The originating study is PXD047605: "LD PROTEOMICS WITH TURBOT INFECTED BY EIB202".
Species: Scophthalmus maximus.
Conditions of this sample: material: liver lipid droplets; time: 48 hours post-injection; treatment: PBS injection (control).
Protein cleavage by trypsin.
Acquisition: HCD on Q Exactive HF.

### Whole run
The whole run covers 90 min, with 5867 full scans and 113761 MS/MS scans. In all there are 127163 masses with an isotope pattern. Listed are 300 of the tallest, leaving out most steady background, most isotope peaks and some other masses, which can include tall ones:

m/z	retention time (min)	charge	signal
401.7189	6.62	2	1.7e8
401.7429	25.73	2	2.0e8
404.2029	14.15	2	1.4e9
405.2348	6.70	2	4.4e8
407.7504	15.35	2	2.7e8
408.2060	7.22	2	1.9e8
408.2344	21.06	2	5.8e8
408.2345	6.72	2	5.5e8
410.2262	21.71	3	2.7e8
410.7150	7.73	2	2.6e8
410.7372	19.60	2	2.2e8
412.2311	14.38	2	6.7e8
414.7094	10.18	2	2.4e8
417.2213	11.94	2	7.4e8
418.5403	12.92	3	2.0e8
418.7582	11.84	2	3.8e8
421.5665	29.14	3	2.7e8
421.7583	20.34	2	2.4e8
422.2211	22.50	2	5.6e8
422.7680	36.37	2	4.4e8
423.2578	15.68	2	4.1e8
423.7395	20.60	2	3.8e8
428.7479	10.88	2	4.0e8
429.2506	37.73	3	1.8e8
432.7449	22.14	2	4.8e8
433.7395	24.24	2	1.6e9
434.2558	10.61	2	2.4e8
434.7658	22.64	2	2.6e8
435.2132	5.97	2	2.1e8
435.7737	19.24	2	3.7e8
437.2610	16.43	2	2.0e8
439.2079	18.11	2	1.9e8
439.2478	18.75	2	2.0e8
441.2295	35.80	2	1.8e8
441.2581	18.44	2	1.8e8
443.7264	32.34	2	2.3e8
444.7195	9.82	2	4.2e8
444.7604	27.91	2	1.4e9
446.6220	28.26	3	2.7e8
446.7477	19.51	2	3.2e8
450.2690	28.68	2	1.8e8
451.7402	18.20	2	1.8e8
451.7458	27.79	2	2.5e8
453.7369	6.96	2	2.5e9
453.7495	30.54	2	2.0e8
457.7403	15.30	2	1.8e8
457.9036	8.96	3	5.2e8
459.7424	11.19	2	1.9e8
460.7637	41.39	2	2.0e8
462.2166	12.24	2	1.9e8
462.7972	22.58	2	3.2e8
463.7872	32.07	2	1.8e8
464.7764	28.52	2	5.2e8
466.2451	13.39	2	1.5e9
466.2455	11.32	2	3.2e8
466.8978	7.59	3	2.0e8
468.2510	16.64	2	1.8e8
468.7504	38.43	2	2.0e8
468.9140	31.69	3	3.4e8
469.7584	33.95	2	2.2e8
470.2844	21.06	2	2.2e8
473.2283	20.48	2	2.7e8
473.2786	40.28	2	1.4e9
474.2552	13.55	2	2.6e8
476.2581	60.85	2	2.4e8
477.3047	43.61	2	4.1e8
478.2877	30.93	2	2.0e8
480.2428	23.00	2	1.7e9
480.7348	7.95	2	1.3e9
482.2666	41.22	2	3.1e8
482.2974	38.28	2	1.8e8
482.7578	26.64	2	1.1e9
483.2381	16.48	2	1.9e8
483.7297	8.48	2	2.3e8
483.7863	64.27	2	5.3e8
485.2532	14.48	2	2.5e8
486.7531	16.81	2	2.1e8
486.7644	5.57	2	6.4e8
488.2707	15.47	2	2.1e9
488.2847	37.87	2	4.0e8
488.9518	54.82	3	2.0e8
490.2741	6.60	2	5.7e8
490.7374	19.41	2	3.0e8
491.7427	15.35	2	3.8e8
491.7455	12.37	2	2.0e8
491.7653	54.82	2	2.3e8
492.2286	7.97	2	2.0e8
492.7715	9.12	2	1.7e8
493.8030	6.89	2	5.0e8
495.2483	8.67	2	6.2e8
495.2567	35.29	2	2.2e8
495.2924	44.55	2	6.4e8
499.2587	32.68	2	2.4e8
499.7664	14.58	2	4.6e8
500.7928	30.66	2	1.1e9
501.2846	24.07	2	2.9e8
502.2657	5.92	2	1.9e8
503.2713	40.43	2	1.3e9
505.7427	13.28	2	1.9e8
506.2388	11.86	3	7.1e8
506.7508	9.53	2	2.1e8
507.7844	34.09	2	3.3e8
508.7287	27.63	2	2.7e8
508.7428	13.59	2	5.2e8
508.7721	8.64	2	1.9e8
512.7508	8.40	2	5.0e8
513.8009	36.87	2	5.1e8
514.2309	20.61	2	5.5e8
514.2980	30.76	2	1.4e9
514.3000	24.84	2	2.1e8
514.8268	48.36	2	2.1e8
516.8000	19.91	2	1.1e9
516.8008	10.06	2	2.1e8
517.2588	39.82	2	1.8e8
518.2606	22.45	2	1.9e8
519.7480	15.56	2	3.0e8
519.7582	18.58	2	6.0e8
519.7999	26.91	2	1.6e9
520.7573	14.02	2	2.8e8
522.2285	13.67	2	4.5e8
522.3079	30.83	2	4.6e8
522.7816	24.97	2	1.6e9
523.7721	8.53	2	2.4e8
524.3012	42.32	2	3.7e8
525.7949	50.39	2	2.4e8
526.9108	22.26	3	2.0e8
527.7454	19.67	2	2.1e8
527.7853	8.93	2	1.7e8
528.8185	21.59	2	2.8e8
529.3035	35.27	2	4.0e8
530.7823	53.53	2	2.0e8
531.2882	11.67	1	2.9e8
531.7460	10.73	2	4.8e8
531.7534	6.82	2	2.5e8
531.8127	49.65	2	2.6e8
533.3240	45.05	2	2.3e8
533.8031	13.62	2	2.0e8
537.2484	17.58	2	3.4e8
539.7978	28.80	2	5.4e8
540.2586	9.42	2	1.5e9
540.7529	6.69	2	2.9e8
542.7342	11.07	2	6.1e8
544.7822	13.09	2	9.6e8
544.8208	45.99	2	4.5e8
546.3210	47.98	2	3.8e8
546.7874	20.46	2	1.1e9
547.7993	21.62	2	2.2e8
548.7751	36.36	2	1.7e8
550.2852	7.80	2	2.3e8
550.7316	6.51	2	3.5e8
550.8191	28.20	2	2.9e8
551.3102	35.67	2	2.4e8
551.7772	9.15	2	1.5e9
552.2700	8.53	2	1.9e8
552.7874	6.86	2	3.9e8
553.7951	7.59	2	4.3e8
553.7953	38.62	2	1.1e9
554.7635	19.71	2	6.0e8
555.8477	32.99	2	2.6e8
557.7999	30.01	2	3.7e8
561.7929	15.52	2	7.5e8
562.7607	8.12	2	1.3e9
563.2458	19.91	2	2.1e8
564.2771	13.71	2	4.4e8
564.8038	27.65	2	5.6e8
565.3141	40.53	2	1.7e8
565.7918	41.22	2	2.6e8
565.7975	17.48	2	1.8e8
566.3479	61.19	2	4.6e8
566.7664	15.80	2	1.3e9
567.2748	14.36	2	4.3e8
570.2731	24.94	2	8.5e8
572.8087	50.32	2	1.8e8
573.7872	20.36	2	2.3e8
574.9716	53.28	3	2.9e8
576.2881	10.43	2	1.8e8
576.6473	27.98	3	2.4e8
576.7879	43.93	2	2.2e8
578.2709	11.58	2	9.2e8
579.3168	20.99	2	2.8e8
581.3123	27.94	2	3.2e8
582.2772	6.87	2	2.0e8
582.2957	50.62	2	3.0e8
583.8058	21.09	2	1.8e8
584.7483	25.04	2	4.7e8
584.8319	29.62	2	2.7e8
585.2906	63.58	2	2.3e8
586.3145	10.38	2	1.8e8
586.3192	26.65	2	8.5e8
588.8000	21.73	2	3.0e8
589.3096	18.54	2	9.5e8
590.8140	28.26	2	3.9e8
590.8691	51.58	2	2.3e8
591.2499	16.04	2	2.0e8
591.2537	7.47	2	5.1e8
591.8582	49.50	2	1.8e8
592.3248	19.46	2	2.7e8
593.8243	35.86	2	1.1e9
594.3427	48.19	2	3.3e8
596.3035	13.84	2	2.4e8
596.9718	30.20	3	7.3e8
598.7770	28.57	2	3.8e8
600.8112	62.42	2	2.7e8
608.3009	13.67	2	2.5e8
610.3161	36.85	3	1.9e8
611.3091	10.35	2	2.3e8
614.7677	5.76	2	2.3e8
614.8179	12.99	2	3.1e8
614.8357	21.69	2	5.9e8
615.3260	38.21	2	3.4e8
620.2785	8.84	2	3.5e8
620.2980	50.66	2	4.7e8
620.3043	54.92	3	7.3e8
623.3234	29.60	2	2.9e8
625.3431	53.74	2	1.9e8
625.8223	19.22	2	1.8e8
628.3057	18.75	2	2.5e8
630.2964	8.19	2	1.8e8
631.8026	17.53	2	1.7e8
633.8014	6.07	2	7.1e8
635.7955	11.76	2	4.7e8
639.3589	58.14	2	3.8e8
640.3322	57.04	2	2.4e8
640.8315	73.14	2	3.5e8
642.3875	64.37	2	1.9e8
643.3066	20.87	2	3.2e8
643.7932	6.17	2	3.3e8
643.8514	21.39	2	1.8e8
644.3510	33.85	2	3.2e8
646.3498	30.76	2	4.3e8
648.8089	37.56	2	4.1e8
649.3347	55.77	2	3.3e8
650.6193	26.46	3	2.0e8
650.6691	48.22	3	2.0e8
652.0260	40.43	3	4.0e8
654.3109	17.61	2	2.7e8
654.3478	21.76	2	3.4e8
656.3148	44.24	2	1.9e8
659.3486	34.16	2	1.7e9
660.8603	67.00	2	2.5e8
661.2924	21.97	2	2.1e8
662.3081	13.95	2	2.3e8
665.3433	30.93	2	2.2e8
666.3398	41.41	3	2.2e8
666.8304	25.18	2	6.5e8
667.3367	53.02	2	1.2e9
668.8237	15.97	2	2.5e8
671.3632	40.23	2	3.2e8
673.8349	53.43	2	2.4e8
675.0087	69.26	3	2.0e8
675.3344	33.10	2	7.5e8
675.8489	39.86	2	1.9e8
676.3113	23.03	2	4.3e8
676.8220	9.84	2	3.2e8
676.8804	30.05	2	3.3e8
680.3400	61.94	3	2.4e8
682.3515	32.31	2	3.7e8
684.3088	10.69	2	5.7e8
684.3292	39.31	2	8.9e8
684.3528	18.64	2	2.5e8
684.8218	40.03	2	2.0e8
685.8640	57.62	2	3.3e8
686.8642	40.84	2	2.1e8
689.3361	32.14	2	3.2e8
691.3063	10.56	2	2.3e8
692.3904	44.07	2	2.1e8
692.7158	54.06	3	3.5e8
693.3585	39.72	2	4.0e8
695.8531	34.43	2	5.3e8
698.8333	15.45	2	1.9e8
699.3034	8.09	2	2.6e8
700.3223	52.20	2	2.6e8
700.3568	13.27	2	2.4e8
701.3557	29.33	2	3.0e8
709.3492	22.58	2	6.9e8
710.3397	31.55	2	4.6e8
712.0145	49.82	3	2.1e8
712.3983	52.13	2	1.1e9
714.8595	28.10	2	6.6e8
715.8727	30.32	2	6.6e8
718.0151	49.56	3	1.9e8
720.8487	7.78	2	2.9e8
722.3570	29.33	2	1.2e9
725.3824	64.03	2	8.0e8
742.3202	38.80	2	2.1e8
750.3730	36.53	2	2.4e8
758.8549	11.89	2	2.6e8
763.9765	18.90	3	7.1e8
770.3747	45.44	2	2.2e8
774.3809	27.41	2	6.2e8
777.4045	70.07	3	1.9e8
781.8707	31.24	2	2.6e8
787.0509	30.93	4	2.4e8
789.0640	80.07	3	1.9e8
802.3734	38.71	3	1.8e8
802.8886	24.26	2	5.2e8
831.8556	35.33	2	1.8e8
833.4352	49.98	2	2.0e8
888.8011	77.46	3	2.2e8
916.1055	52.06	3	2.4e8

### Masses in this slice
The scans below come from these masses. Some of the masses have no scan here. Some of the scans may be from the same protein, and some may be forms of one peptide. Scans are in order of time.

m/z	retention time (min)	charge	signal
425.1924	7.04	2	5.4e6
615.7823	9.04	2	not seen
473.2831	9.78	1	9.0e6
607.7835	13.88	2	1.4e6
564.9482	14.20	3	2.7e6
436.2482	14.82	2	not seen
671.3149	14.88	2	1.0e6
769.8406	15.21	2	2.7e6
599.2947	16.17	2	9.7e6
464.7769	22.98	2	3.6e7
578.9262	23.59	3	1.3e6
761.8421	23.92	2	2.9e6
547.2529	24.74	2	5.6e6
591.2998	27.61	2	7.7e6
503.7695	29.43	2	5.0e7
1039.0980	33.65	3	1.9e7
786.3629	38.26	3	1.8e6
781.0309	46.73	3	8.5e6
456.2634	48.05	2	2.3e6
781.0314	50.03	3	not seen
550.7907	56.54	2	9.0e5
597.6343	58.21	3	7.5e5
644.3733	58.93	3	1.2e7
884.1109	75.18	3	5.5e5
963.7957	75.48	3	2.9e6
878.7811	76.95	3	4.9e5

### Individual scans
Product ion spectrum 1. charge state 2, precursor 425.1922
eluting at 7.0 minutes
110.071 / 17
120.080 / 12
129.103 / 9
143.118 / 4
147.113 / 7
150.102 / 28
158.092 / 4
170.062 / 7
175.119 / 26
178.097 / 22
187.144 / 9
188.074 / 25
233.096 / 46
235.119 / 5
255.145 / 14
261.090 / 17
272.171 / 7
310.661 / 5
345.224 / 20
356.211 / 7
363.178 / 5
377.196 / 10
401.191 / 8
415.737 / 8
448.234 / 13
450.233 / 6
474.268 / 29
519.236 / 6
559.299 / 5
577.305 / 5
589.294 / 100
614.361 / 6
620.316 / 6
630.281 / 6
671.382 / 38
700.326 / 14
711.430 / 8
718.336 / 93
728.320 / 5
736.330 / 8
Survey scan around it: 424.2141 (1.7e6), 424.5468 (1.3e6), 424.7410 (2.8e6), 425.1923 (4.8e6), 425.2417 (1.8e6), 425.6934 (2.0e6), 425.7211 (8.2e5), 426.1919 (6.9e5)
Matched peaks: y1-NH3 158.092 | y1 175.119 | a2 233.096 | b2 261.090 | y3 345.224 | y4 474.268 | y5 589.294 | y6-H2O 700.326 | y6 718.336
Match: MEDEGLR
Reliability: confident
Other contenders: n/a
Source protein: Tetraspanin (LOC118287442, A0A2U9B330)

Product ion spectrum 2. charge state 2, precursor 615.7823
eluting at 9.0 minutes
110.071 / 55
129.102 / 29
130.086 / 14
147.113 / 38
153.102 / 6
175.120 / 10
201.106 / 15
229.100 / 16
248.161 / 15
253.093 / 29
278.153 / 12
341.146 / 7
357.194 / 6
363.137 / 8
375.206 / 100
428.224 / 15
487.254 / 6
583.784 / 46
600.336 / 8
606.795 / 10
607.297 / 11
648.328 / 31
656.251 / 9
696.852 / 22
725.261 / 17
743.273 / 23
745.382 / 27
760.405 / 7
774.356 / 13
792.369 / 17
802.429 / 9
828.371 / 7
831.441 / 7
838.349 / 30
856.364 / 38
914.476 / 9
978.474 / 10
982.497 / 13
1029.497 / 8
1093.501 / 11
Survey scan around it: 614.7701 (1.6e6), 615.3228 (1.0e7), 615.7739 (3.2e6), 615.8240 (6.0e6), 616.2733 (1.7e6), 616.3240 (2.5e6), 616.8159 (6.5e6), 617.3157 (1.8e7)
Matched peaks: H immonium 110.071 | y1-H2O 129.102 | y1-NH3 130.086 | y1 147.113 | int(PM-CO) 201.106 | int(PM) 229.100 | b2 253.093 | y2 278.153 | y3-H2O 357.194 | b8-H2O²⁺ 363.137 | y3 375.206 | precursor-CH4SO²⁺ 583.784 | b7 656.251 | b8-H2O 725.261 | b8 743.273 | y8 760.405 | b9-CH4SO 792.369 | a9 828.371 | y9 831.441 | b9-H2O 838.349 | b9 856.364 | y10-CH4SO 914.476 | y10 978.474 | y11-CH4SO 1029.497 | y11 1093.501
Match: HDM(ox)AGGASIPMK
Reliability: confident
Other contenders: n/a
Source protein: Tetraspanin (LOC118287442, A0A2U9B330)

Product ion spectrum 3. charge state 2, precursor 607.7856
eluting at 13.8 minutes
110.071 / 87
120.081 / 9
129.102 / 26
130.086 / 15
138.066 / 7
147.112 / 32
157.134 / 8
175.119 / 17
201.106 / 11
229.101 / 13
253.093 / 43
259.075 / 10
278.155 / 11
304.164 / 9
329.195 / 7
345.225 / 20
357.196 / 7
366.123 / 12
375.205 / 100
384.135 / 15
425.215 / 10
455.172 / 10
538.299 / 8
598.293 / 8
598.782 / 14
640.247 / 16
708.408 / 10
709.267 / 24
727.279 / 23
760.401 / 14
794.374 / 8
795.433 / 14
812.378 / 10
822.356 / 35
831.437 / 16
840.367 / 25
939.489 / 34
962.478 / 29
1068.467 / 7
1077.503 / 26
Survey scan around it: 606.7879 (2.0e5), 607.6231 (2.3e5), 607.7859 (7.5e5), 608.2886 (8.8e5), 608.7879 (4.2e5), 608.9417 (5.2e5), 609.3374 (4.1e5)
Compared with scan 2, this peptide measures about 15.99 Da lighter. The peaks in common include scan 2's b2, y1, y2, y3, y8 and y9. Moved by the same mass: scan 2's b7 to 640.247, b8 to 727.279, b9 to 840.367, y10 to 962.478, y11 to 1077.503.
Matched peaks: H immonium 110.071 | y1-H2O 129.102 | y1-NH3 130.086 | y1 147.112 | int(PM-CO) 201.106 | int(PM) 229.101 | b2 253.093 | y2 278.155 | y3-H2O 357.196 | b3-H2O 366.123 | y3 375.205 | b3 384.135 | b4 455.172 | precursor-H2O²⁺ 598.782 | b7 640.247 | b8-H2O 709.267 | b8 727.279 | y8 760.401 | b9-H2O 822.356 | y9 831.437 | b9 840.367 | y10 962.478 | b11 1068.467 | y11 1077.503
Match: HDMAGGASIPMK
Reliability: confident
Other contenders: n/a
Source protein: Tetraspanin (LOC118287442, A0A2U9B330)

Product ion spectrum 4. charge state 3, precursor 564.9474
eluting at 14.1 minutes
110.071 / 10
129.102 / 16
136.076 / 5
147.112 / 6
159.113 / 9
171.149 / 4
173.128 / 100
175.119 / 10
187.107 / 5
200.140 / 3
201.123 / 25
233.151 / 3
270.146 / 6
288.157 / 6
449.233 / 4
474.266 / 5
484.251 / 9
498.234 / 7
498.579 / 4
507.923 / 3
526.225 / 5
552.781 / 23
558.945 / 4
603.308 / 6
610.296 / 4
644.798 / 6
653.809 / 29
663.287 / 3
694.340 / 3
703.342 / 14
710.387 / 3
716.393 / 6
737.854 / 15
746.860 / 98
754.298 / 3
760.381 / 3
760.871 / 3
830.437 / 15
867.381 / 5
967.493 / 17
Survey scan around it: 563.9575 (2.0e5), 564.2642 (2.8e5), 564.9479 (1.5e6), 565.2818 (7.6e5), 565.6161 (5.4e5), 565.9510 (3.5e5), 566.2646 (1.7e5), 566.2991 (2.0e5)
Matched peaks: H immonium 110.071 | int(SV-CO) 159.113 | a2 173.128 | y1 175.119 | int(SV) 187.107 | b2 201.123 | b3-H2O 270.146 | b3 288.157 | y4 474.266 | y8²⁺ 484.251 | y9²⁺ 552.781 | precursor-H2O³⁺ 558.945 | y5 603.308 | y11-H2O²⁺ 644.798 | y11²⁺ 653.809 | y12-H2O²⁺ 694.340 | y12²⁺ 703.342 | y6 716.393 | y13-H2O²⁺ 737.854 | y13²⁺ 746.860 | y7 830.437 | y8 967.493
Match: SLSVSDHHNLEEVAR
Reliability: confident
Other contenders: n/a
Source protein: Uncharacterized protein (F2P81_009609, A0A6A4T216)

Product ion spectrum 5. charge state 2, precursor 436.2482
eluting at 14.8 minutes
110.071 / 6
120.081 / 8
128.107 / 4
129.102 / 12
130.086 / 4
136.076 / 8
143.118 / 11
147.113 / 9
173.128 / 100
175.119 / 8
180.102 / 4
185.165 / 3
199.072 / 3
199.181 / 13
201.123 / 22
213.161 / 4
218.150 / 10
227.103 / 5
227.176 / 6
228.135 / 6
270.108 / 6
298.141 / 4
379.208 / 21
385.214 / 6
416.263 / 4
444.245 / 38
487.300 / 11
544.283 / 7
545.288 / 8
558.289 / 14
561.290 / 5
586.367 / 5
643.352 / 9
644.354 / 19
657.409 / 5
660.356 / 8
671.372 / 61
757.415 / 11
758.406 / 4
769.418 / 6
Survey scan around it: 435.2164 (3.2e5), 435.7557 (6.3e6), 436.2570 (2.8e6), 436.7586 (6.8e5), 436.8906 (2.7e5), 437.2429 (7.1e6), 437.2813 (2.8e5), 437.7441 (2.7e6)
Matched peaks: y1-H2O 129.102 | y1-NH3 130.086 | y1 147.113 | a2 173.128 | int(IL-CO) 199.181 | b2 201.123 | y2 218.150 | int(PE) 227.103 | int(IL) 227.176 | int(LN) 228.135 | int(PEA) 298.141 | y4 444.245 | y5 558.289 | y6 671.372
Match: SILNPEAK
Reliability: confident
Other contenders: n/a
Source protein: Uncharacterized protein (F2P81_009609, A0A6A4T216)
Likely interfering peptide: DTAVAGLAR, charge 2, m/z 437.24; its peaks: y1 175.119 | y4 416.263 | y5 487.300 | y6 586.367 | y7 657.409

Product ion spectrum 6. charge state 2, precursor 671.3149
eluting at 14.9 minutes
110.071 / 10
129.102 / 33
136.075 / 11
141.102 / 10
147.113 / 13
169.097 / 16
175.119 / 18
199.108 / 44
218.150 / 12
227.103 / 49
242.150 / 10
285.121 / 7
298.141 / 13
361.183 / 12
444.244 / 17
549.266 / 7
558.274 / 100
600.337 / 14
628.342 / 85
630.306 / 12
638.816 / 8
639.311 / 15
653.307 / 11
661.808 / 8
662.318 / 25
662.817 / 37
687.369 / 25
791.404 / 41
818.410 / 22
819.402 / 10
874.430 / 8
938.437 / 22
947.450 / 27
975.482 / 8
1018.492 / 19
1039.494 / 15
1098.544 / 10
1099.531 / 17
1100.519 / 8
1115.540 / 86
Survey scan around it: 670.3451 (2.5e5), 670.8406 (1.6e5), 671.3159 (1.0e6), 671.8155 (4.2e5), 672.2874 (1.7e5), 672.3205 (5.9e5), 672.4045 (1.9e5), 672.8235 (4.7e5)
Matched peaks: y1-H2O 129.102 | int(PA-CO) 141.102 | y1 147.113 | int(PA) 169.097 | a2 199.108 | y2 218.150 | b2 227.103 | int(EPA) 298.141 | y11-H2O²⁺ 549.266 | y11²⁺ 558.274 | y6 600.337 | precursor-H2O²⁺ 662.318 | precursor-H2O²⁺ isotope 662.817 | y7 687.369 | y8 818.410 | y9 947.450 | y10 1018.492 | y11 1115.540
Match: PEPAEMSGPEVAK
Reliability: probable
Other contenders: n/a
Source protein: Uncharacterized protein (F2P81_009609, A0A6A4T216)

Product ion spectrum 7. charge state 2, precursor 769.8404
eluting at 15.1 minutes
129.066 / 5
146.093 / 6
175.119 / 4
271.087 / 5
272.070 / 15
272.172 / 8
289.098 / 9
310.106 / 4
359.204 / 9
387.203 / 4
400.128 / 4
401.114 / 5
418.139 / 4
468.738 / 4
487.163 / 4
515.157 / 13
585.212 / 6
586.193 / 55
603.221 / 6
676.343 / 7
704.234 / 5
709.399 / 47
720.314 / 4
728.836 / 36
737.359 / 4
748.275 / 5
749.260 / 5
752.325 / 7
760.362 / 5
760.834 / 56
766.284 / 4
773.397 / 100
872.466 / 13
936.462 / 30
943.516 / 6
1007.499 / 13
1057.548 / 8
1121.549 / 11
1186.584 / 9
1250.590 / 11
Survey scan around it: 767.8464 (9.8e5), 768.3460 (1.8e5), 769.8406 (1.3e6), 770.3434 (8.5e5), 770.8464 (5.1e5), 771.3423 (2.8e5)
Matched peaks: y1 175.119 | b2-H2O 271.087 | b2-NH3 272.070 | y2 272.172 | b2 289.098 | y3 359.204 | y7²⁺ 387.203 | b3-H2O 400.128 | b3-NH3 401.114 | b3 418.139 | y8²⁺ 468.738 | b4-NH3 515.157 | b5-H2O 585.212 | b5-NH3 586.193 | b5 603.221 | y6 676.343 | y7-CH4SO 709.399 | b6-H2O 748.275 | b6-NH3 749.260 | precursor-H2O²⁺ 760.834 | b6 766.284 | y7 773.397 | y8-CH4SO 872.466 | y8 936.462 | y9 1007.499 | y10-CH4SO 1057.548 | y10 1121.549 | y11-CH4SO 1186.584 | y11 1250.590
Match: QC(cam)ENAYPGM(ox)ISPR
Reliability: confident
Other contenders: n/a
Source protein: Peptidase S1 domain-containing protein (LOC118312727, A0A8D3CGU8)

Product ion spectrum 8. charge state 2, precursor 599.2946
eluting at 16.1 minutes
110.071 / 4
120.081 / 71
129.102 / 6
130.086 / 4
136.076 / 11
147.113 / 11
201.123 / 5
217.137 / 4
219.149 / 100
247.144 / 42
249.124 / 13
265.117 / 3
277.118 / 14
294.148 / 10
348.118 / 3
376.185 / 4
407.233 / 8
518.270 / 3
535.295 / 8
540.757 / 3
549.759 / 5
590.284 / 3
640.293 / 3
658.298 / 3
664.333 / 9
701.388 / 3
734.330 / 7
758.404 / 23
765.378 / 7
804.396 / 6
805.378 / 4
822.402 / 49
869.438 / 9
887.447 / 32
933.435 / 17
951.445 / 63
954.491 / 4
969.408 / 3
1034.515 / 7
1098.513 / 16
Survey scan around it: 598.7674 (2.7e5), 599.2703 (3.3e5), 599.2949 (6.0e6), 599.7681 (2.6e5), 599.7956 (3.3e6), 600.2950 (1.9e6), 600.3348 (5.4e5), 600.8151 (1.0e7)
Matched peaks: F immonium 120.081 | y1-H2O 129.102 | y1-NH3 130.086 | y1 147.113 | a2 219.149 | b2 247.144 | y2-NH3 277.118 | y2 294.148 | b3 376.185 | y3 407.233 | y4 535.295 | y9-H2O²⁺ 540.757 | y9²⁺ 549.759 | precursor-H2O²⁺ 590.284 | y5 664.333 | y7-CH4SO 758.404 | y6 765.378 | y7-H2O 804.396 | y7-NH3 805.378 | y7 822.402 | y8-CH4SO 887.447 | y8-H2O 933.435 | y8 951.445 | y9-CH4SO 1034.515 | y9 1098.513
Match: VFEGTEQLM(ox)K
Reliability: confident
Other contenders: n/a
Source protein: Peptidase S1 domain-containing protein (LOC118312727, A0A8D3CGU8)

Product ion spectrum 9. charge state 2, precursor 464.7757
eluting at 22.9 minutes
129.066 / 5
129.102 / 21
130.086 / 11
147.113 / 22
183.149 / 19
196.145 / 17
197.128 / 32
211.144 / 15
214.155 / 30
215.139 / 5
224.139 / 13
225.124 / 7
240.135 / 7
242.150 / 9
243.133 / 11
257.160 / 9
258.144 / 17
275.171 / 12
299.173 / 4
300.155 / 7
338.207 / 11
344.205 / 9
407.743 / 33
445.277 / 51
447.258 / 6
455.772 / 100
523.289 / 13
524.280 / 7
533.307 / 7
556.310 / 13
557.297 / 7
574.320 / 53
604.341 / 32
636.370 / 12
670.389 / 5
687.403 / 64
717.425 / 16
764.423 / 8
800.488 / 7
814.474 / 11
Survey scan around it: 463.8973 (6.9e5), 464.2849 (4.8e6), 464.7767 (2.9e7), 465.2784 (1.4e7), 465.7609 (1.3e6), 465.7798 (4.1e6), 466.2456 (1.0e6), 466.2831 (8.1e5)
Matched peaks: y1-H2O 129.102 | y1-NH3 130.086 | y1 147.113 | a2 214.155 | int(LE-CO) 215.139 | b2-H2O 224.139 | b2-NH3 225.124 | b2 242.150 | int(LE) 243.133 | y2-H2O 257.160 | y2-NH3 258.144 | y2 275.171 | int(GLQ) 299.173 | int(LEG) 300.155 | b3-NH3 338.207 | y6²⁺ 344.205 | y4 445.277 | precursor-H2O²⁺ 455.772 | b5-H2O 523.289 | y5-H2O 556.310 | y5-NH3 557.297 | y5 574.320 | b6-H2O 636.370 | y6 687.403 | b7-H2O 764.423 | y7 800.488
Match: QLLEGLQK
Reliability: confident
Other contenders: n/a
Source protein: Tetraspanin (LOC118287442, A0A2U9B330)
Likely interfering peptide: IPIATSGIR, charge 2, m/z 464.28; its peaks: b2 211.144 | y5 533.307 | y6 604.341 | y7 717.425 | y8 814.474

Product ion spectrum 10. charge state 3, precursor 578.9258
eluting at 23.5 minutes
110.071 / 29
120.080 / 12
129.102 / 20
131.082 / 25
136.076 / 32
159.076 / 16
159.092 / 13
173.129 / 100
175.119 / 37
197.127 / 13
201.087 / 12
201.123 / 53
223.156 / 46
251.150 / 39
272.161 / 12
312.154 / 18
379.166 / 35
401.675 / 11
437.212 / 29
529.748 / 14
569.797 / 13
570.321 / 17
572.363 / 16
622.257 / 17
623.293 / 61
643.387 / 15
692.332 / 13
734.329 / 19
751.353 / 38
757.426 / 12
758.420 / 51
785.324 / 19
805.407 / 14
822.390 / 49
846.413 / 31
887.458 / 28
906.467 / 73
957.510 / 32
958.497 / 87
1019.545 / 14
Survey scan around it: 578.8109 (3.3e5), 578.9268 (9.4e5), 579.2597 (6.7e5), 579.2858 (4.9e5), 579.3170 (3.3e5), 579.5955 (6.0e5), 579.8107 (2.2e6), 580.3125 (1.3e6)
Matched peaks: H immonium 110.071 | F immonium 120.080 | a2 131.082 | Y immonium 136.076 | b2 159.076 | W immonium 159.092 | y1 175.119 | y4²⁺ 312.154 | y3 437.212 | b6 622.257 | y4 623.293 | y5-NH3 734.329 | y5 751.353 | b7 785.324 | y6 822.390
Match: SAPHDNYQAQWFDR
Reliability: confident
Other contenders: n/a
Source protein: Oxysterol-binding protein (LOC118317590, A0A8D3CLJ9)

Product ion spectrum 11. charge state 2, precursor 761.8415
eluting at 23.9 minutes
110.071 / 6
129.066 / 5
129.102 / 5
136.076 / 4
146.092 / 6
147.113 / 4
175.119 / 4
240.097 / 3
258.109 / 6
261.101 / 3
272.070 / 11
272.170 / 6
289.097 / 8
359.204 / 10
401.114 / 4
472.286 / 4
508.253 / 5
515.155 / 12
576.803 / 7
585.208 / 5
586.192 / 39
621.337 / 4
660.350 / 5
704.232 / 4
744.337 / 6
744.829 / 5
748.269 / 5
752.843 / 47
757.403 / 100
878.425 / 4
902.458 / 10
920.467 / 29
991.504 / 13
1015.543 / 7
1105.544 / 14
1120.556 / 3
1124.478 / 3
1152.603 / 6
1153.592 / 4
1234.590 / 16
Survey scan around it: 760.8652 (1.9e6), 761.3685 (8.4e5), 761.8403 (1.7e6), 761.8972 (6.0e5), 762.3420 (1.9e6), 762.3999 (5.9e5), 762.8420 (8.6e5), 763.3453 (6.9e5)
Against scan 7, this peptide measures about 16.00 Da lighter. Shared peaks include scan 7's b2, y1, y2 and y3. Shifted by that mass: scan 7's y6 to 660.350, y7 to 757.403, y8 to 920.467, y9 to 991.504, y10 to 1105.544.
Matched peaks: Y immonium 136.076 | y1 175.119 | a2 261.101 | b2-NH3 272.070 | y2 272.170 | b2 289.097 | y3 359.204 | b3-NH3 401.114 | y4 472.286 | b4-NH3 515.155 | b5-H2O 585.208 | b5-NH3 586.192 | y6 660.350 | b6-H2O 748.269 | precursor-H2O²⁺ 752.843 | y7 757.403 | y8-H2O 902.458 | y8 920.467 | y9 991.504 | y10 1105.544 | y11 1234.590
Match: QC(cam)ENAYPGMISPR
Reliability: confident
Other contenders: n/a
Source protein: Peptidase S1 domain-containing protein (LOC118312727, A0A8D3CGU8)
Likely interfering peptide: EQIHIDAALEQQK, charge 2, m/z 761.90; its peaks: y1 147.113 | b2 258.109 | b4 508.253 | b5 621.337 | y9 1015.543 | y10 1152.603

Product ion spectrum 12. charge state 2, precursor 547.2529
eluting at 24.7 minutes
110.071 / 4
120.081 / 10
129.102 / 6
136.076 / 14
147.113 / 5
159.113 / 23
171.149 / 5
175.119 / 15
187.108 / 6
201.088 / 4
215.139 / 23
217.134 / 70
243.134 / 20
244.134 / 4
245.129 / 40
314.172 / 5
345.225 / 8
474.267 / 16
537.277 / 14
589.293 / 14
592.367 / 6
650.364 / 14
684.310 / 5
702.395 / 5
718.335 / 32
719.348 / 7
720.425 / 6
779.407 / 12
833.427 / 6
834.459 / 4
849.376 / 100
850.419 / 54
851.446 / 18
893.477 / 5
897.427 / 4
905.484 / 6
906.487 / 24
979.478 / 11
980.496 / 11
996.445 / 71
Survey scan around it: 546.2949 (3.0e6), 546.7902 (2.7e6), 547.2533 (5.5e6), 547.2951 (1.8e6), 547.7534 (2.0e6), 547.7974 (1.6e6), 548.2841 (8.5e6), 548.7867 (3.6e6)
Relative to scan 1, this peptide measures about 244.12 Da heavier. Shared peaks include that scan's y1, y3, y4, y5 and y6.
Matched peaks: F immonium 120.081 | y1 175.119 | a2 217.134 | b2 245.129 | y3 345.225 | y4 474.267 | y5 589.293 | y6 718.335 | y7 849.376 | y8 996.445
Match: PFMEDEGLR
Reliability: confident
Other contenders: n/a
Source protein: Tetraspanin (LOC118287442, A0A2U9B330)

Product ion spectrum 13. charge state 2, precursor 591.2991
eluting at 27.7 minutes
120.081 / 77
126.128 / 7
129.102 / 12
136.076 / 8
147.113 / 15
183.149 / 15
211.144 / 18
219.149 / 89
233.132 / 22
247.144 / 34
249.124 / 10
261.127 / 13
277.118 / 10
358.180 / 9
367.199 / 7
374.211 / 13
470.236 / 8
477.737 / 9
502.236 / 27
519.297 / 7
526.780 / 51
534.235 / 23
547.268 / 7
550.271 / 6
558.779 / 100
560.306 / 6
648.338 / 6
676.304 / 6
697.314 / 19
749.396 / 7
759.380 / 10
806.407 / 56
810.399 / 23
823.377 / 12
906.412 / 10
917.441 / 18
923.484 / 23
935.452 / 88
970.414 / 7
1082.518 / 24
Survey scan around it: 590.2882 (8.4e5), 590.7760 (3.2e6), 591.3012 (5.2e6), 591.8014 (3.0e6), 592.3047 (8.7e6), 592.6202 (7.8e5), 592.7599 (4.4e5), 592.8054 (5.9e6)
Relative to scan 8, this peptide measures about 15.99 Da lighter. Recurring here: that scan's b2 and y1. Moved by the same mass: scan 8's y4 to 519.297, y5 to 648.338, y7 to 806.407, y8 to 935.452, y9 to 1082.518.
Matched peaks: F immonium 120.081 | y1-H2O 129.102 | y1 147.113 | a2 219.149 | b2 247.144 | int(FE-CO) 249.124 | y2-NH3 261.127 | int(FE) 277.118 | b3-H2O 358.180 | y3-NH3 374.211 | int(EQLM) 502.236 | y4 519.297 | y5 648.338 | y7 806.407 | y8-H2O 917.441 | y8 935.452 | y9 1082.518
Match: VFEGTEQLMK
Reliability: confident
Other contenders: n/a
Source protein: Peptidase S1 domain-containing protein (LOC118312727, A0A8D3CGU8)

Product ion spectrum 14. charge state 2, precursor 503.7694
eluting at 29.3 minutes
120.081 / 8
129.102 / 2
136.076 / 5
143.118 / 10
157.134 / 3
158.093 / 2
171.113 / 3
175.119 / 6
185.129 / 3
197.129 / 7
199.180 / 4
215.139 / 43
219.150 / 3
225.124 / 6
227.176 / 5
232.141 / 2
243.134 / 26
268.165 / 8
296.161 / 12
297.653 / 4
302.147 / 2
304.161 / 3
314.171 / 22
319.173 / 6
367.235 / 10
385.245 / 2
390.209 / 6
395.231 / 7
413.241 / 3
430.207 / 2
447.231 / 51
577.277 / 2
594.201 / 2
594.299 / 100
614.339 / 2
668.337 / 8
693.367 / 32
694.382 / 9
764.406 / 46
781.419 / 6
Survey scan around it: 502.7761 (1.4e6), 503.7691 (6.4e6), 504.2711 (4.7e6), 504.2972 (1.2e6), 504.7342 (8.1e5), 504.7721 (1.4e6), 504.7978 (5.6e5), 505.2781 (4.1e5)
Matched peaks: F immonium 120.081 | int(AV-CO) 143.118 | int(LA-CO) 157.134 | y1-NH3 158.093 | int(AV) 171.113 | y1 175.119 | int(LA) 185.129 | a2 215.139 | b2-H2O 225.124 | y2 232.141 | b2 243.134 | b3-H2O 296.161 | y6²⁺ 297.653 | y3-NH3 302.147 | b3 314.171 | y3 319.173 | a4 385.245 | y4 390.209 | b4-H2O 395.231 | b4 413.241 | y5-NH3 430.207 | y5 447.231 | y6-NH3 577.277 | y6 594.299 | y7 693.367 | y8 764.406
Match: ELAVFGASGR
Reliability: confident
Other contenders: n/a
Source protein: Tetraspanin (LOC118287442, A0A2U9B330)

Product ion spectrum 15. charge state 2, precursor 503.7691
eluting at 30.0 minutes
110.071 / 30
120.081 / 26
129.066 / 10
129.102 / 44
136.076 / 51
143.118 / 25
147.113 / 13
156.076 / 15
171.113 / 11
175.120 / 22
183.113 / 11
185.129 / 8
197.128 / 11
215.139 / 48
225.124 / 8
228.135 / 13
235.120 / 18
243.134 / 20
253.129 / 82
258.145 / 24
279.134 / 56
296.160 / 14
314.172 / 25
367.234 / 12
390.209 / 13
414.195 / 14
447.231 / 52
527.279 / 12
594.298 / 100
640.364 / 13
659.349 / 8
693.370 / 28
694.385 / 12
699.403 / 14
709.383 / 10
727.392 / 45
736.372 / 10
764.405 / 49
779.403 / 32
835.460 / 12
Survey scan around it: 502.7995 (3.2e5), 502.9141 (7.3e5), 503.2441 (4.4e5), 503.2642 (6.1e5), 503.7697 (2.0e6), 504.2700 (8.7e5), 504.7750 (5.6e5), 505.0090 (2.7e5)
The same precursor as scan 14. The peaks in common include scan 14's b2, b3, y1, y4, y5, y6, y7 and y8.
Matched peaks: F immonium 120.081 | y1 175.120 | a2 215.139 | b2-H2O 225.124 | b2 243.134 | b3-H2O 296.160 | b3 314.172 | y4 390.209 | y5 447.231 | y6 594.298 | y7 693.370 | y8 764.405
Match: ELAVFGASGR
Reliability: confident
Other contenders: n/a
Source protein: Tetraspanin (LOC118287442, A0A2U9B330)

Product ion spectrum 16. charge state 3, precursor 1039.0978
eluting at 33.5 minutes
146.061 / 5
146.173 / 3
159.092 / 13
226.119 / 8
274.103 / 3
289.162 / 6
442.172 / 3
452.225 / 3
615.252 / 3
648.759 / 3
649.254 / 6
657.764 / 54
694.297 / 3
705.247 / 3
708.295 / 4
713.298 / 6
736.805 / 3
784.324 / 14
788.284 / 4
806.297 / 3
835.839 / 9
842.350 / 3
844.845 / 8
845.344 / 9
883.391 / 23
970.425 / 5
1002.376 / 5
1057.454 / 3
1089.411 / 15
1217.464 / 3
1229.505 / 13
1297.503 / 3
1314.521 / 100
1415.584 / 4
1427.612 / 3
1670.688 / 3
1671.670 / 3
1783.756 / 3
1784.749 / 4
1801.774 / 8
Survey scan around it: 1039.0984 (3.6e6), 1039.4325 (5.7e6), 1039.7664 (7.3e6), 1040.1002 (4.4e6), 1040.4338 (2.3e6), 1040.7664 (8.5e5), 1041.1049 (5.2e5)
Matched peaks: W immonium 159.092 | int(PQ) 226.119 | int(GDT) 274.103 | y3 289.162 | y4 452.225 | b12²⁺ 615.252 | y11-H2O²⁺ 648.759 | y11-NH3²⁺ 649.254 | y11²⁺ 657.764 | b13²⁺ 708.295 | y6 713.298 | b14²⁺ 736.805 | b7 784.324 | b16-H2O²⁺ 835.839 | y7 842.350 | b16²⁺ 844.845 | b16²⁺ isotope 845.344 | b8 883.391 | b9 970.425 | y8 1002.376 | b10 1057.454 | y9 1089.411 | y10 1217.464 | b12 1229.505 | y11-NH3 1297.503 | y11 1314.521 | b13 1415.584 | y12 1427.612 | b17-H2O 1783.756 | b17-H2O isotope 1784.749 | b17 1801.774
Match: AVHC(cam)C(cam)GVVSSGDWGDTIPQSC(cam)EC(cam)TYGGR
Reliability: confident
Other contenders: n/a
Source protein: Tetraspanin (LOC118287442, A0A2U9B330)

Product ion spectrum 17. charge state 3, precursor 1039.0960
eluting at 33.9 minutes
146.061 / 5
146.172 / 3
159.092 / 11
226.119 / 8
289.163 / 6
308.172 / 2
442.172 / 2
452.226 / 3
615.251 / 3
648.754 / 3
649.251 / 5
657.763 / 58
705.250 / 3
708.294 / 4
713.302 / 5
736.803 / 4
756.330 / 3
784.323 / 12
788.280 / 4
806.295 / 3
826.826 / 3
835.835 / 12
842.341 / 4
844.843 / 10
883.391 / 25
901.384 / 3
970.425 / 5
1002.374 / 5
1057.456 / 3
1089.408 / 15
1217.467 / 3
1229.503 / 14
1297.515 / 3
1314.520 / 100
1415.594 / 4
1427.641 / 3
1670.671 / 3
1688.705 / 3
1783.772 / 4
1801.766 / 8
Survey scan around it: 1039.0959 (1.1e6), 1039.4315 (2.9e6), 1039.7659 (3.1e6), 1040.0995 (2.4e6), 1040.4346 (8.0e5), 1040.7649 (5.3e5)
The same precursor as scan 16 and at about the same time. The peaks in common include that scan's y4, y6, y7, y8, y9, y10, y11 and y11²⁺.
Matched peaks: W immonium 159.092 | int(PQ) 226.119 | y3 289.163 | b3 308.172 | y4 452.226 | b12²⁺ 615.251 | y11-H2O²⁺ 648.754 | y11-NH3²⁺ 649.251 | y11²⁺ 657.763 | b13²⁺ 708.294 | y6 713.302 | b14²⁺ 736.803 | a7 756.330 | b7 784.323 | b16-H2O²⁺ 835.835 | y7 842.341 | b16²⁺ 844.843 | b8 883.391 | b17²⁺ 901.384 | b9 970.425 | y8 1002.374 | b10 1057.456 | y9 1089.408 | y10 1217.467 | b12 1229.503 | y11 1314.520 | b13 1415.594 | b16-H2O 1670.671 | b17 1801.766
Match: AVHC(cam)C(cam)GVVSSGDWGDTIPQSC(cam)EC(cam)TYGGR
Reliability: confident
Other contenders: n/a
Source protein: Tetraspanin (LOC118287442, A0A2U9B330)

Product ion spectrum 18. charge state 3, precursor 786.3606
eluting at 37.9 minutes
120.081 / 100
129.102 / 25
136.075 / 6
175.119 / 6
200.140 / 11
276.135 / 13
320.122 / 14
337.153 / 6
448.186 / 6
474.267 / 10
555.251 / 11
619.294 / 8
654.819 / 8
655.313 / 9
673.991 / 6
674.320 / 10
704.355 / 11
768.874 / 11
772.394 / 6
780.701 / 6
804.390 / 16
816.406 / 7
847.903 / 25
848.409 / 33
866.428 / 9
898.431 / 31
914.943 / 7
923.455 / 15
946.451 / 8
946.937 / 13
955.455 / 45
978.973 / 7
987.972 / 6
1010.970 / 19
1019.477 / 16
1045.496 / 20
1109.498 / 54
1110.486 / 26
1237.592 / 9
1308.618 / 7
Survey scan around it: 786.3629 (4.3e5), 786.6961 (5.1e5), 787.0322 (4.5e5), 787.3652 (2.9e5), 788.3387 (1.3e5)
Matched peaks: F immonium 120.081 | y1 175.119 | int(AK) 200.140 | int(FQ) 276.135 | b3 320.122 | b4 448.186 | y4 474.267 | y9²⁺ 555.251 | y10²⁺ 619.294 | y11²⁺ 654.819 | y12²⁺ 704.355 | y13²⁺ 768.874 | y14-CH4SO²⁺ 772.394 | precursor-NH3³⁺ 780.701 | y14²⁺ 804.390 | y15²⁺ 847.903 | y15²⁺ isotope 848.409 | y16-CH4SO²⁺ 866.428 | y16²⁺ 898.431 | y17-CH4SO²⁺ 923.455 | y17-H2O²⁺ 946.451 | y17-NH3²⁺ 946.937 | y17²⁺ 955.455 | y18-NH3²⁺ 1010.970 | y18²⁺ 1019.477 | y9-CH4SO 1045.496 | y9 1109.498 | y10 1237.592 | y11 1308.618
Match: DGFQNTSAEVAKPFM(ox)EDEGLR
Reliability: confident
Other contenders: n/a
Source protein: Tetraspanin (LOC118287442, A0A2U9B330)

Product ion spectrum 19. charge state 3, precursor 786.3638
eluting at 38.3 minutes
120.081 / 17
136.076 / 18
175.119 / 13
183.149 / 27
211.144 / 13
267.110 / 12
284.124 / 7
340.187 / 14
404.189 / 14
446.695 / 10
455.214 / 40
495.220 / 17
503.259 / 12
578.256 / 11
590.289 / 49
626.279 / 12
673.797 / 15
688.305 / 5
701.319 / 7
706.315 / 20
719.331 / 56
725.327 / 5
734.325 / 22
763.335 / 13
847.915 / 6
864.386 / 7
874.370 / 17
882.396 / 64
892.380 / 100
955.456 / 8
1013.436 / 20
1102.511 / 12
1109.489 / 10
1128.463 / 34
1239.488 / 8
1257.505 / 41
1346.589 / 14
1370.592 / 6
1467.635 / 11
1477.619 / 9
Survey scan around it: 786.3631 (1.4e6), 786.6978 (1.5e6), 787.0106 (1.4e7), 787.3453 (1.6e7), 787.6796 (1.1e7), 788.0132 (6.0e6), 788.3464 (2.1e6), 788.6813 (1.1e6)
The same precursor as scan 18 and at about the same time. Recurring here: scan 18's y1, y9, y15²⁺ and y17²⁺.
Matched peaks: F immonium 120.081 | y1 175.119 | y6-NH3 701.319 | y15²⁺ 847.915 | y17²⁺ 955.456 | y9 1109.489
Match: DGFQNTSAEVAKPFM(ox)EDEGLR
Reliability: possible
Other contenders: n/a
Source protein: Tetraspanin (LOC118287442, A0A2U9B330), if the peptide is right
Likely interfering peptide: EHPDVQGEPIEDMYESVNDR, charge 3, m/z 787.01; its peaks: b2 267.110 | y3 404.189 | y4 503.259 | b5 578.256 | y5 590.289 | b6 706.315 | y6 719.331 | b7 763.335 | y7 882.396 | b8 892.380 | y8 1013.436 | b10 1102.511 | y9 1128.463 | y10 1257.505 | b12 1346.589 | y11 1370.592 | y12 1467.635 | b13 1477.619

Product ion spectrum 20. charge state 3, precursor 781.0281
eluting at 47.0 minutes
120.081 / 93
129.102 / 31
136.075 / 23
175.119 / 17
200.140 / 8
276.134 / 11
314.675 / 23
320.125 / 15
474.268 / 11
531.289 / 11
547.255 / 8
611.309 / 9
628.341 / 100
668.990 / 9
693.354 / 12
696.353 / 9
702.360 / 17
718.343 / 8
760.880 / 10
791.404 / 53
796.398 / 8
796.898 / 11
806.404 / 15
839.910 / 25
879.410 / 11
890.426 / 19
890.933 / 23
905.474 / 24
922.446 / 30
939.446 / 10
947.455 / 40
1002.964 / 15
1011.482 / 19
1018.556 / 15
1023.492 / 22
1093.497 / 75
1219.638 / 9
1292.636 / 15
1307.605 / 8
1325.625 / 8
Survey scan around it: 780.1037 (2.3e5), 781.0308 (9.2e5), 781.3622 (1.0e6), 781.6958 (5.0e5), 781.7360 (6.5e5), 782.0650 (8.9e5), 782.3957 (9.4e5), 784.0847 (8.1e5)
Relative to scan 18, the neutral mass is about 16.00 Da lighter. Recurring here: that scan's b3, y1 and y4. Moved by the same mass, divided by the ion's charge: scan 18's y9 to 1093.497, y9²⁺ to 547.255, y10²⁺ to 611.309, y11 to 1292.636, y12²⁺ to 696.353.
Matched peaks: F immonium 120.081 | y1 175.119 | int(AK) 200.140 | int(FQ) 276.134 | b3 320.125 | y4 474.268 | y9²⁺ 547.255 | y10²⁺ 611.309 | y12²⁺ 696.353 | y6 718.343 | y13²⁺ 760.880 | y14²⁺ 796.398 | y14²⁺ isotope 796.898 | y15²⁺ 839.910 | y16²⁺ 890.426 | y16²⁺ isotope 890.933 | y17²⁺ 947.455 | y18-NH3²⁺ 1002.964 | y18²⁺ 1011.482 | y9 1093.497 | y11 1292.636
Match: DGFQNTSAEVAKPFMEDEGLR
Reliability: confident
Other contenders: n/a
Source protein: Tetraspanin (LOC118287442, A0A2U9B330)

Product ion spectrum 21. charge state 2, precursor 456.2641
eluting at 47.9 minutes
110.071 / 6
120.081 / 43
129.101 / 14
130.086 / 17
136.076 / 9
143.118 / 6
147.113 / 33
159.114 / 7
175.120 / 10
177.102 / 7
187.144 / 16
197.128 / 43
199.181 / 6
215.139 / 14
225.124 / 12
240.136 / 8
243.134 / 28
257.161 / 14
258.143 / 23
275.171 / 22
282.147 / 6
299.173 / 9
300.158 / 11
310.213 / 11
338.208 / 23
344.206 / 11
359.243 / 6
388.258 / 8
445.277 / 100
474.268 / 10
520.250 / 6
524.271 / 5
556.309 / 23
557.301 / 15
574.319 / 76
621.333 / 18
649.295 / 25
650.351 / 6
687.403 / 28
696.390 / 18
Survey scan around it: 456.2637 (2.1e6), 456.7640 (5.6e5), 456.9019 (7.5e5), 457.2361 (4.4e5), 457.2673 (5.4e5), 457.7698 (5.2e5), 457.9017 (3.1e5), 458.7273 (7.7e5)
Against scan 9, this peptide measures about 17.02 Da lighter. Recurring here: scan 9's y1, y2, y4, y5, y6 and y6²⁺. Moved by the same mass: scan 9's b2 to 225.124.
Matched peaks: y1-H2O 129.101 | y1-NH3 130.086 | y1 147.113 | a2 197.128 | int(LE-CO) 215.139 | b2 225.124 | int(LE) 243.134 | y2-H2O 257.161 | y2-NH3 258.143 | y2 275.171 | int(LEG-H2O) 282.147 | int(GLQ) 299.173 | int(LEG) 300.158 | a3 310.213 | b3 338.208 | y6²⁺ 344.206 | y3 388.258 | y4 445.277 | b5 524.271 | y5-H2O 556.309 | y5 574.319 | y6 687.403
Match: (pyro)-QLLEGLQK
Reliability: confident
Other contenders: n/a
Source protein: Tetraspanin (LOC118287442, A0A2U9B330)

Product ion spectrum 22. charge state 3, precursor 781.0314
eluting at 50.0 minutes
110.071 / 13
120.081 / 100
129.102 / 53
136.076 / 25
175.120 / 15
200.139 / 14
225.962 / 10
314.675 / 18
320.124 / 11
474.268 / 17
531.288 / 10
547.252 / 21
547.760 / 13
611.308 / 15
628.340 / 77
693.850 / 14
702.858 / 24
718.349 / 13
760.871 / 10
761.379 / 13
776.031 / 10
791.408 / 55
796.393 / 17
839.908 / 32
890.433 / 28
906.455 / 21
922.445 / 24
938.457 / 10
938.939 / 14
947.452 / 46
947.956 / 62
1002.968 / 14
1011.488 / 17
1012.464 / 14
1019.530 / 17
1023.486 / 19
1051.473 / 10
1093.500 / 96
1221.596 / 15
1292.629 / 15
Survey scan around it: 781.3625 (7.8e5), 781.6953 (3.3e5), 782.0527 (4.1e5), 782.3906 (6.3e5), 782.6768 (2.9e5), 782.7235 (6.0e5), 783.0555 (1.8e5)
Same precursor as scan 20, but 3 min later. Shared peaks include that scan's y10²⁺, y11, y13²⁺, y14²⁺, y15²⁺, y16²⁺, y17²⁺ and y18²⁺.
Matched peaks: F immonium 120.081 | y1 175.120 | int(AK) 200.139 | b3 320.124 | y4 474.268 | y9²⁺ 547.252 | y10²⁺ 611.308 | y13²⁺ 760.871 | y13²⁺ isotope 761.379 | y14²⁺ 796.393 | y15²⁺ 839.908 | y16²⁺ 890.433 | y17-H2O²⁺ 938.457 | y17-NH3²⁺ 938.939 | y17²⁺ 947.452 | y17²⁺ isotope 947.956 | y18-NH3²⁺ 1002.968 | y18²⁺ 1011.488 | y9 1093.500 | y10 1221.596 | y11 1292.629
Match: DGFQNTSAEVAKPFMEDEGLR
Reliability: confident
Other contenders: n/a
Source protein: Tetraspanin (LOC118287442, A0A2U9B330)

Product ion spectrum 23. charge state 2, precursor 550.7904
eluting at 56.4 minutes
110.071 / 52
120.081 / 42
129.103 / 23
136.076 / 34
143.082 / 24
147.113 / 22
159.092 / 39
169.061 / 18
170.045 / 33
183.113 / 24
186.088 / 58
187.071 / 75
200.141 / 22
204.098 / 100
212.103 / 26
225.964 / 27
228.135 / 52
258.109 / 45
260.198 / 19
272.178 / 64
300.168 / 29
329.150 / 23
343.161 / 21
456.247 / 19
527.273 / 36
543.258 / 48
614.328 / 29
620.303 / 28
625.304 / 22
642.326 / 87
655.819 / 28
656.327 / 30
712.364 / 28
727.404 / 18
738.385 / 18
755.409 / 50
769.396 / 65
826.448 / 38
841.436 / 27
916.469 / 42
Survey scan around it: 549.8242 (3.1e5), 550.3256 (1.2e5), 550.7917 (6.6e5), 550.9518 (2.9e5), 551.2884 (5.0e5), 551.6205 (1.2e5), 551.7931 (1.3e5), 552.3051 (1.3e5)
Matched peaks: int(AA) 143.082 | W immonium 159.092 | y2-H2O 186.088 | y2-NH3 187.071 | y2 204.098 | y3-NH3 258.109 | a2 272.178 | b2 300.168 | int(QDV) 343.161 | int(IQDV) 456.247 | b4 543.258 | a5 614.328 | b5-NH3 625.304 | b5 642.326 | y7-NH3 656.327 | b6-NH3 738.385 | b6 755.409 | b7 826.448
Match: WIQDVLAANA
Reliability: confident
Other contenders: n/a
Source protein: Peptidase S1 domain-containing protein (LOC118312727, A0A8D3CGU8)

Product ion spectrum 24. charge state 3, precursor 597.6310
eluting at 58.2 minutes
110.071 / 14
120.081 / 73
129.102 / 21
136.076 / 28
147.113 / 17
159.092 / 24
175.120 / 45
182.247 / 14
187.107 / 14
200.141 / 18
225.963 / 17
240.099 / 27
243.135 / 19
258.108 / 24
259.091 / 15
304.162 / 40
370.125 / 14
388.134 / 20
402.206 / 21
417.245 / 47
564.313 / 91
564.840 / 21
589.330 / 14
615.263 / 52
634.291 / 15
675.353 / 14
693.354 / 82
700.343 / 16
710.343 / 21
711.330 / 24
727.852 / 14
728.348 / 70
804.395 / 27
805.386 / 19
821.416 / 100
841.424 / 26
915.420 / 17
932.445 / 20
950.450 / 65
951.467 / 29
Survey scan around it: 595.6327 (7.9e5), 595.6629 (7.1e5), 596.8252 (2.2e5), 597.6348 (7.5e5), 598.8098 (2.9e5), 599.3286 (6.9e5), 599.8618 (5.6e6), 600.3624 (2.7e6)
Matched peaks: F immonium 120.081 | y1 175.120 | a2 200.141 | int(EQ-H2O) 240.099 | int(EL) 243.135 | int(EQ) 258.108 | int(EE) 259.091 | y2 304.162 | int(EEE-H2O) 370.125 | int(EEE) 388.134 | y6-H2O²⁺ 402.206 | y3 417.245 | y4 564.313 | b5 615.263 | y5-H2O 675.353 | y5 693.354 | b6-H2O 710.343 | b6-NH3 711.330 | b6 728.348 | y6-NH3 804.395 | y6 821.416 | b7 841.424 | y7-H2O 932.445 | y7 950.450
Match: QVEEELLEQEFLER
Reliability: confident
Other contenders: n/a
Source protein: Uncharacterized protein (F2P81_009609, A0A6A4T216)

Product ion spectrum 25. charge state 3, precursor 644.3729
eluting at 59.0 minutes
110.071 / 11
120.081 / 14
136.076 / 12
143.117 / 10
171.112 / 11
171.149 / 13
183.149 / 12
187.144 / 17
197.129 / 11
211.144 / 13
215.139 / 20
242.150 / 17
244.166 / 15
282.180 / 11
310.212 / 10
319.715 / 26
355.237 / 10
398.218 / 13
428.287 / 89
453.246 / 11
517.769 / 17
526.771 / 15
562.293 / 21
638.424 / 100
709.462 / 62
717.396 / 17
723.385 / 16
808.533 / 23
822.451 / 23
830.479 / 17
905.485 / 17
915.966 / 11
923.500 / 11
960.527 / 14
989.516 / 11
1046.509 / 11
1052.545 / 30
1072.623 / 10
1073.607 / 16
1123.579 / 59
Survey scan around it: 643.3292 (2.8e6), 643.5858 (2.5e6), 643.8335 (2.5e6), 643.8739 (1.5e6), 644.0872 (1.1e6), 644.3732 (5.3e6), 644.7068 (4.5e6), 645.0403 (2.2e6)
Matched peaks: H immonium 110.071 | F immonium 120.081 | int(AV-CO) 143.117 | int(AV) 171.112 | int(PI-CO) 183.149 | int(PV) 197.129 | int(PI) 211.144 | int(AVA) 242.150 | int(API) 282.180 | y6²⁺ 319.715 | y7²⁺ 355.237 | b3 398.218 | y4 428.287 | b8-H2O²⁺ 453.246 | b9-H2O²⁺ 517.769 | b9²⁺ 526.771 | b10²⁺ 562.293 | y6 638.424 | y7 709.462 | b6 723.385 | y8 808.533 | b7 822.451 | b8-H2O 905.485 | b8 923.500 | b9 1052.545 | b10 1123.579
Match: LFHPVEVTEAVAPIPLAK
Reliability: confident
Other contenders: n/a
Source protein: Peptidase S1 domain-containing protein (LOC118312727, A0A8D3CGU8)

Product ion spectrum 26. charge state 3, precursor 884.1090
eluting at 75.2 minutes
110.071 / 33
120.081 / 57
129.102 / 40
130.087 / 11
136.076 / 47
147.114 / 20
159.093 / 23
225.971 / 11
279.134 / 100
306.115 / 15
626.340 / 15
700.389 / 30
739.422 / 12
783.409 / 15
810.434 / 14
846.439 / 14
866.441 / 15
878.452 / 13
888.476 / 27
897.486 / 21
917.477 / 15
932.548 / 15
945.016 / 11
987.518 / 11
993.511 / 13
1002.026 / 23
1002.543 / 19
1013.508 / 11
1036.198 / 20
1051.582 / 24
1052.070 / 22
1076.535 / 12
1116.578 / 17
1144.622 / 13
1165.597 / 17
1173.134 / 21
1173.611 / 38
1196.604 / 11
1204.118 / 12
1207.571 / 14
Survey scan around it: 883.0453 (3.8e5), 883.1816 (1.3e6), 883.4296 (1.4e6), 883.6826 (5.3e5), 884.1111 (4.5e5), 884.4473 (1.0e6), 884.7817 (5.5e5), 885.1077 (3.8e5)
Matched peaks: H immonium 110.071 | y1-H2O 129.102 | y1-NH3 130.087 | y1 147.114 | b3 306.115 | y6 700.389 | y13²⁺ 783.409 | precursor-NH3³⁺ 878.452 | y15²⁺ 888.476 | y16²⁺ 945.016 | y17-NH3²⁺ 993.511 | y17²⁺ 1002.026 | y18²⁺ 1051.582 | y20²⁺ 1144.622 | y21²⁺ 1173.134
Match: SAM(ox)GGEVNLPIHLQC(cam)LDVPILDDK
Reliability: probable
Other contenders: n/a
Source protein: Peptidase S1 domain-containing protein (LOC118312727, A0A8D3CGU8)

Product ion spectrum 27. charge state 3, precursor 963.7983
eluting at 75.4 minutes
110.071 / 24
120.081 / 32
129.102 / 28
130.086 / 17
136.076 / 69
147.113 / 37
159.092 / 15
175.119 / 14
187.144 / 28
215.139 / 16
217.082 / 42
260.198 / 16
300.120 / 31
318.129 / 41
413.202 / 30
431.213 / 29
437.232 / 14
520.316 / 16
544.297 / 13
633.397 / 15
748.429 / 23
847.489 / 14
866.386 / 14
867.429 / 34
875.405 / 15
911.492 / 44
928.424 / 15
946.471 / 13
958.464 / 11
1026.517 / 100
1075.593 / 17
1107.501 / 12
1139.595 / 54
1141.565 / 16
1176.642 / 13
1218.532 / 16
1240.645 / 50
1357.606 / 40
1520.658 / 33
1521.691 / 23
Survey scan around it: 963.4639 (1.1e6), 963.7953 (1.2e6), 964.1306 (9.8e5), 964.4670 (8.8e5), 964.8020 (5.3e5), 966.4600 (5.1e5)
Matched peaks: H immonium 110.071 | y1-H2O 129.102 | y1-NH3 130.086 | Y immonium 136.076 | y1 147.113 | W immonium 159.092 | y3²⁺ 187.144 | int(TI) 215.139 | b2 217.082 | y2 260.198 | b3-H2O 300.120 | b3 318.129 | b4-H2O 413.202 | b4 431.213 | int(IWH) 437.232 | y4 520.316 | b5 544.297 | y5 633.397 | y6 748.429 | y7-CH4SO 847.489 | b14-H2O²⁺ 866.386 | b7 867.429 | y7 911.492 | b8-H2O 946.471 | y8 1026.517 | y9 1139.595 | y10-CH4SO 1176.642 | y10 1240.645 | b11 1357.606 | b12 1520.658
Match: TDTIIWHPDYDYQTLDYDIM(ox)LIK with an M+1 precursor
Reliability: confident
Other contenders: n/a
Source protein: Peptidase S1 domain-containing protein (LOC118312727, A0A8D3CGU8)

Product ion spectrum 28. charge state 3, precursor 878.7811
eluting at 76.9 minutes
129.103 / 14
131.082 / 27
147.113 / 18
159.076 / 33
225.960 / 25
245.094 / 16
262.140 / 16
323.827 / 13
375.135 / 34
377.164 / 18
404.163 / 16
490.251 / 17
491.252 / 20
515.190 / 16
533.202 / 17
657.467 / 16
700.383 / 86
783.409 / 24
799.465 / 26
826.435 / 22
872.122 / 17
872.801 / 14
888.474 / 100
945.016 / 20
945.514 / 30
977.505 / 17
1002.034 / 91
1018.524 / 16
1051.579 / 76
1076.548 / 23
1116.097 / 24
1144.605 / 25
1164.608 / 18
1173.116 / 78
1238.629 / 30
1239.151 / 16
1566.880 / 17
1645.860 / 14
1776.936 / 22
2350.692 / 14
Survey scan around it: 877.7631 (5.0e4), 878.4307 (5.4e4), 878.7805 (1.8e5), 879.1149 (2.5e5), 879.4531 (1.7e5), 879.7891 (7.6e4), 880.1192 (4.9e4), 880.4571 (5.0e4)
Against scan 26, the neutral mass is about 15.98 Da lighter. Shared peaks include scan 26's y6, y13²⁺, y15²⁺, y16²⁺, y17²⁺, y18²⁺, y20²⁺ and y21²⁺.
Matched peaks: y1-H2O 129.103 | a2 131.082 | y1 147.113 | b2 159.076 | y2 262.140 | int(MGGE) 375.135 | y3 377.164 | b5 404.163 | y4 490.251 | b6-H2O 515.190 | b6 533.202 | y6 700.383 | y13²⁺ 783.409 | y7 799.465 | y15²⁺ 888.474 | y16²⁺ 945.016 | y16²⁺ isotope 945.514 | y17²⁺ 1002.034 | y18²⁺ 1051.579 | y19²⁺ 1116.097 | y20²⁺ 1144.605 | y21-NH3²⁺ 1164.608 | y21²⁺ 1173.116 | y22²⁺ 1238.629
Match: SAMGGEVNLPIHLQC(cam)LDVPILDDK
Reliability: confident
Other contenders: n/a
Source protein: Peptidase S1 domain-containing protein (LOC118312727, A0A8D3CGU8)

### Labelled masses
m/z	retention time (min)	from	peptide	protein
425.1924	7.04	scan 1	MEDEGLR	Tetraspanin (A0A2U9B330)
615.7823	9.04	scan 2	HDM(ox)AGGASIPMK	Tetraspanin (A0A2U9B330)
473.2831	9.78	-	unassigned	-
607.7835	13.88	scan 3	HDMAGGASIPMK	Tetraspanin (A0A2U9B330)
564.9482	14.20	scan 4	SLSVSDHHNLEEVAR	Uncharacterized protein (A0A6A4T216)
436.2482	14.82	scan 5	SILNPEAK	Uncharacterized protein (A0A6A4T216)
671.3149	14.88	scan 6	PEPAEMSGPEVAK	Uncharacterized protein (A0A6A4T216)
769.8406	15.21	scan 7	QC(cam)ENAYPGM(ox)ISPR	Peptidase S1 domain-containing protein (A0A8D3CGU8)
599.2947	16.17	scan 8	VFEGTEQLM(ox)K	Peptidase S1 domain-containing protein (A0A8D3CGU8)
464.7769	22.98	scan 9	QLLEGLQK	Tetraspanin (A0A2U9B330)
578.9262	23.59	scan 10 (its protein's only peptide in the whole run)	SAPHDNYQAQWFDR	Oxysterol-binding protein (A0A8D3CLJ9) (rests on one peptide)
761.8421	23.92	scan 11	QC(cam)ENAYPGMISPR	Peptidase S1 domain-containing protein (A0A8D3CGU8)
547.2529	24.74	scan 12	PFMEDEGLR	Tetraspanin (A0A2U9B330)
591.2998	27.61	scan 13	VFEGTEQLMK	Peptidase S1 domain-containing protein (A0A8D3CGU8)
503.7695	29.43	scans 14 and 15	ELAVFGASGR	Tetraspanin (A0A2U9B330)
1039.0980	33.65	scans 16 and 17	AVHC(cam)C(cam)GVVSSGDWGDTIPQSC(cam)EC(cam)TYGGR	Tetraspanin (A0A2U9B330)
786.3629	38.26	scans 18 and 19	DGFQNTSAEVAKPFM(ox)EDEGLR	Tetraspanin (A0A2U9B330)
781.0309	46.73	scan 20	DGFQNTSAEVAKPFMEDEGLR	Tetraspanin (A0A2U9B330)
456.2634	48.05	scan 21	(pyro)-QLLEGLQK	Tetraspanin (A0A2U9B330)
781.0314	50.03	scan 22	DGFQNTSAEVAKPFMEDEGLR	Tetraspanin (A0A2U9B330)
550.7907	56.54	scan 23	WIQDVLAANA	Peptidase S1 domain-containing protein (A0A8D3CGU8)
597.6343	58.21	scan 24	QVEEELLEQEFLER	Uncharacterized protein (A0A6A4T216)
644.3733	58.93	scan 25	LFHPVEVTEAVAPIPLAK	Peptidase S1 domain-containing protein (A0A8D3CGU8)
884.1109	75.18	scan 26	SAM(ox)GGEVNLPIHLQC(cam)LDVPILDDK	Peptidase S1 domain-containing protein (A0A8D3CGU8)
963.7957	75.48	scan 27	TDTIIWHPDYDYQTLDYDIM(ox)LIK with an M+1 precursor	Peptidase S1 domain-containing protein (A0A8D3CGU8)
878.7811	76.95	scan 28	SAMGGEVNLPIHLQC(cam)LDVPILDDK	Peptidase S1 domain-containing protein (A0A8D3CGU8)

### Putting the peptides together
- Scans 1, 2, 3, 9, 12, 14, 15, 16, 17, 18, 20, 21 and 22: 7 peptides of Tetraspanin (LOC118287442, A0A2U9B330). These scans cover residues 107-173 and 235-246 of its 248 residues. Scan 19 may belong here too.
- Scans 4, 5, 6 and 24: 4 peptides of Uncharacterized protein (F2P81_009609, A0A6A4T216). These scans cover residues 15-27, 71-84, 118-132 and 134-141 of its 149 residues.
- Scans 7, 8, 11, 13, 23, 25, 26, 27 and 28: 6 peptides of Peptidase S1 domain-containing protein (LOC118312727, A0A8D3CGU8). These scans cover residues 92-142, 159-195 and 251-260 of its 260 residues.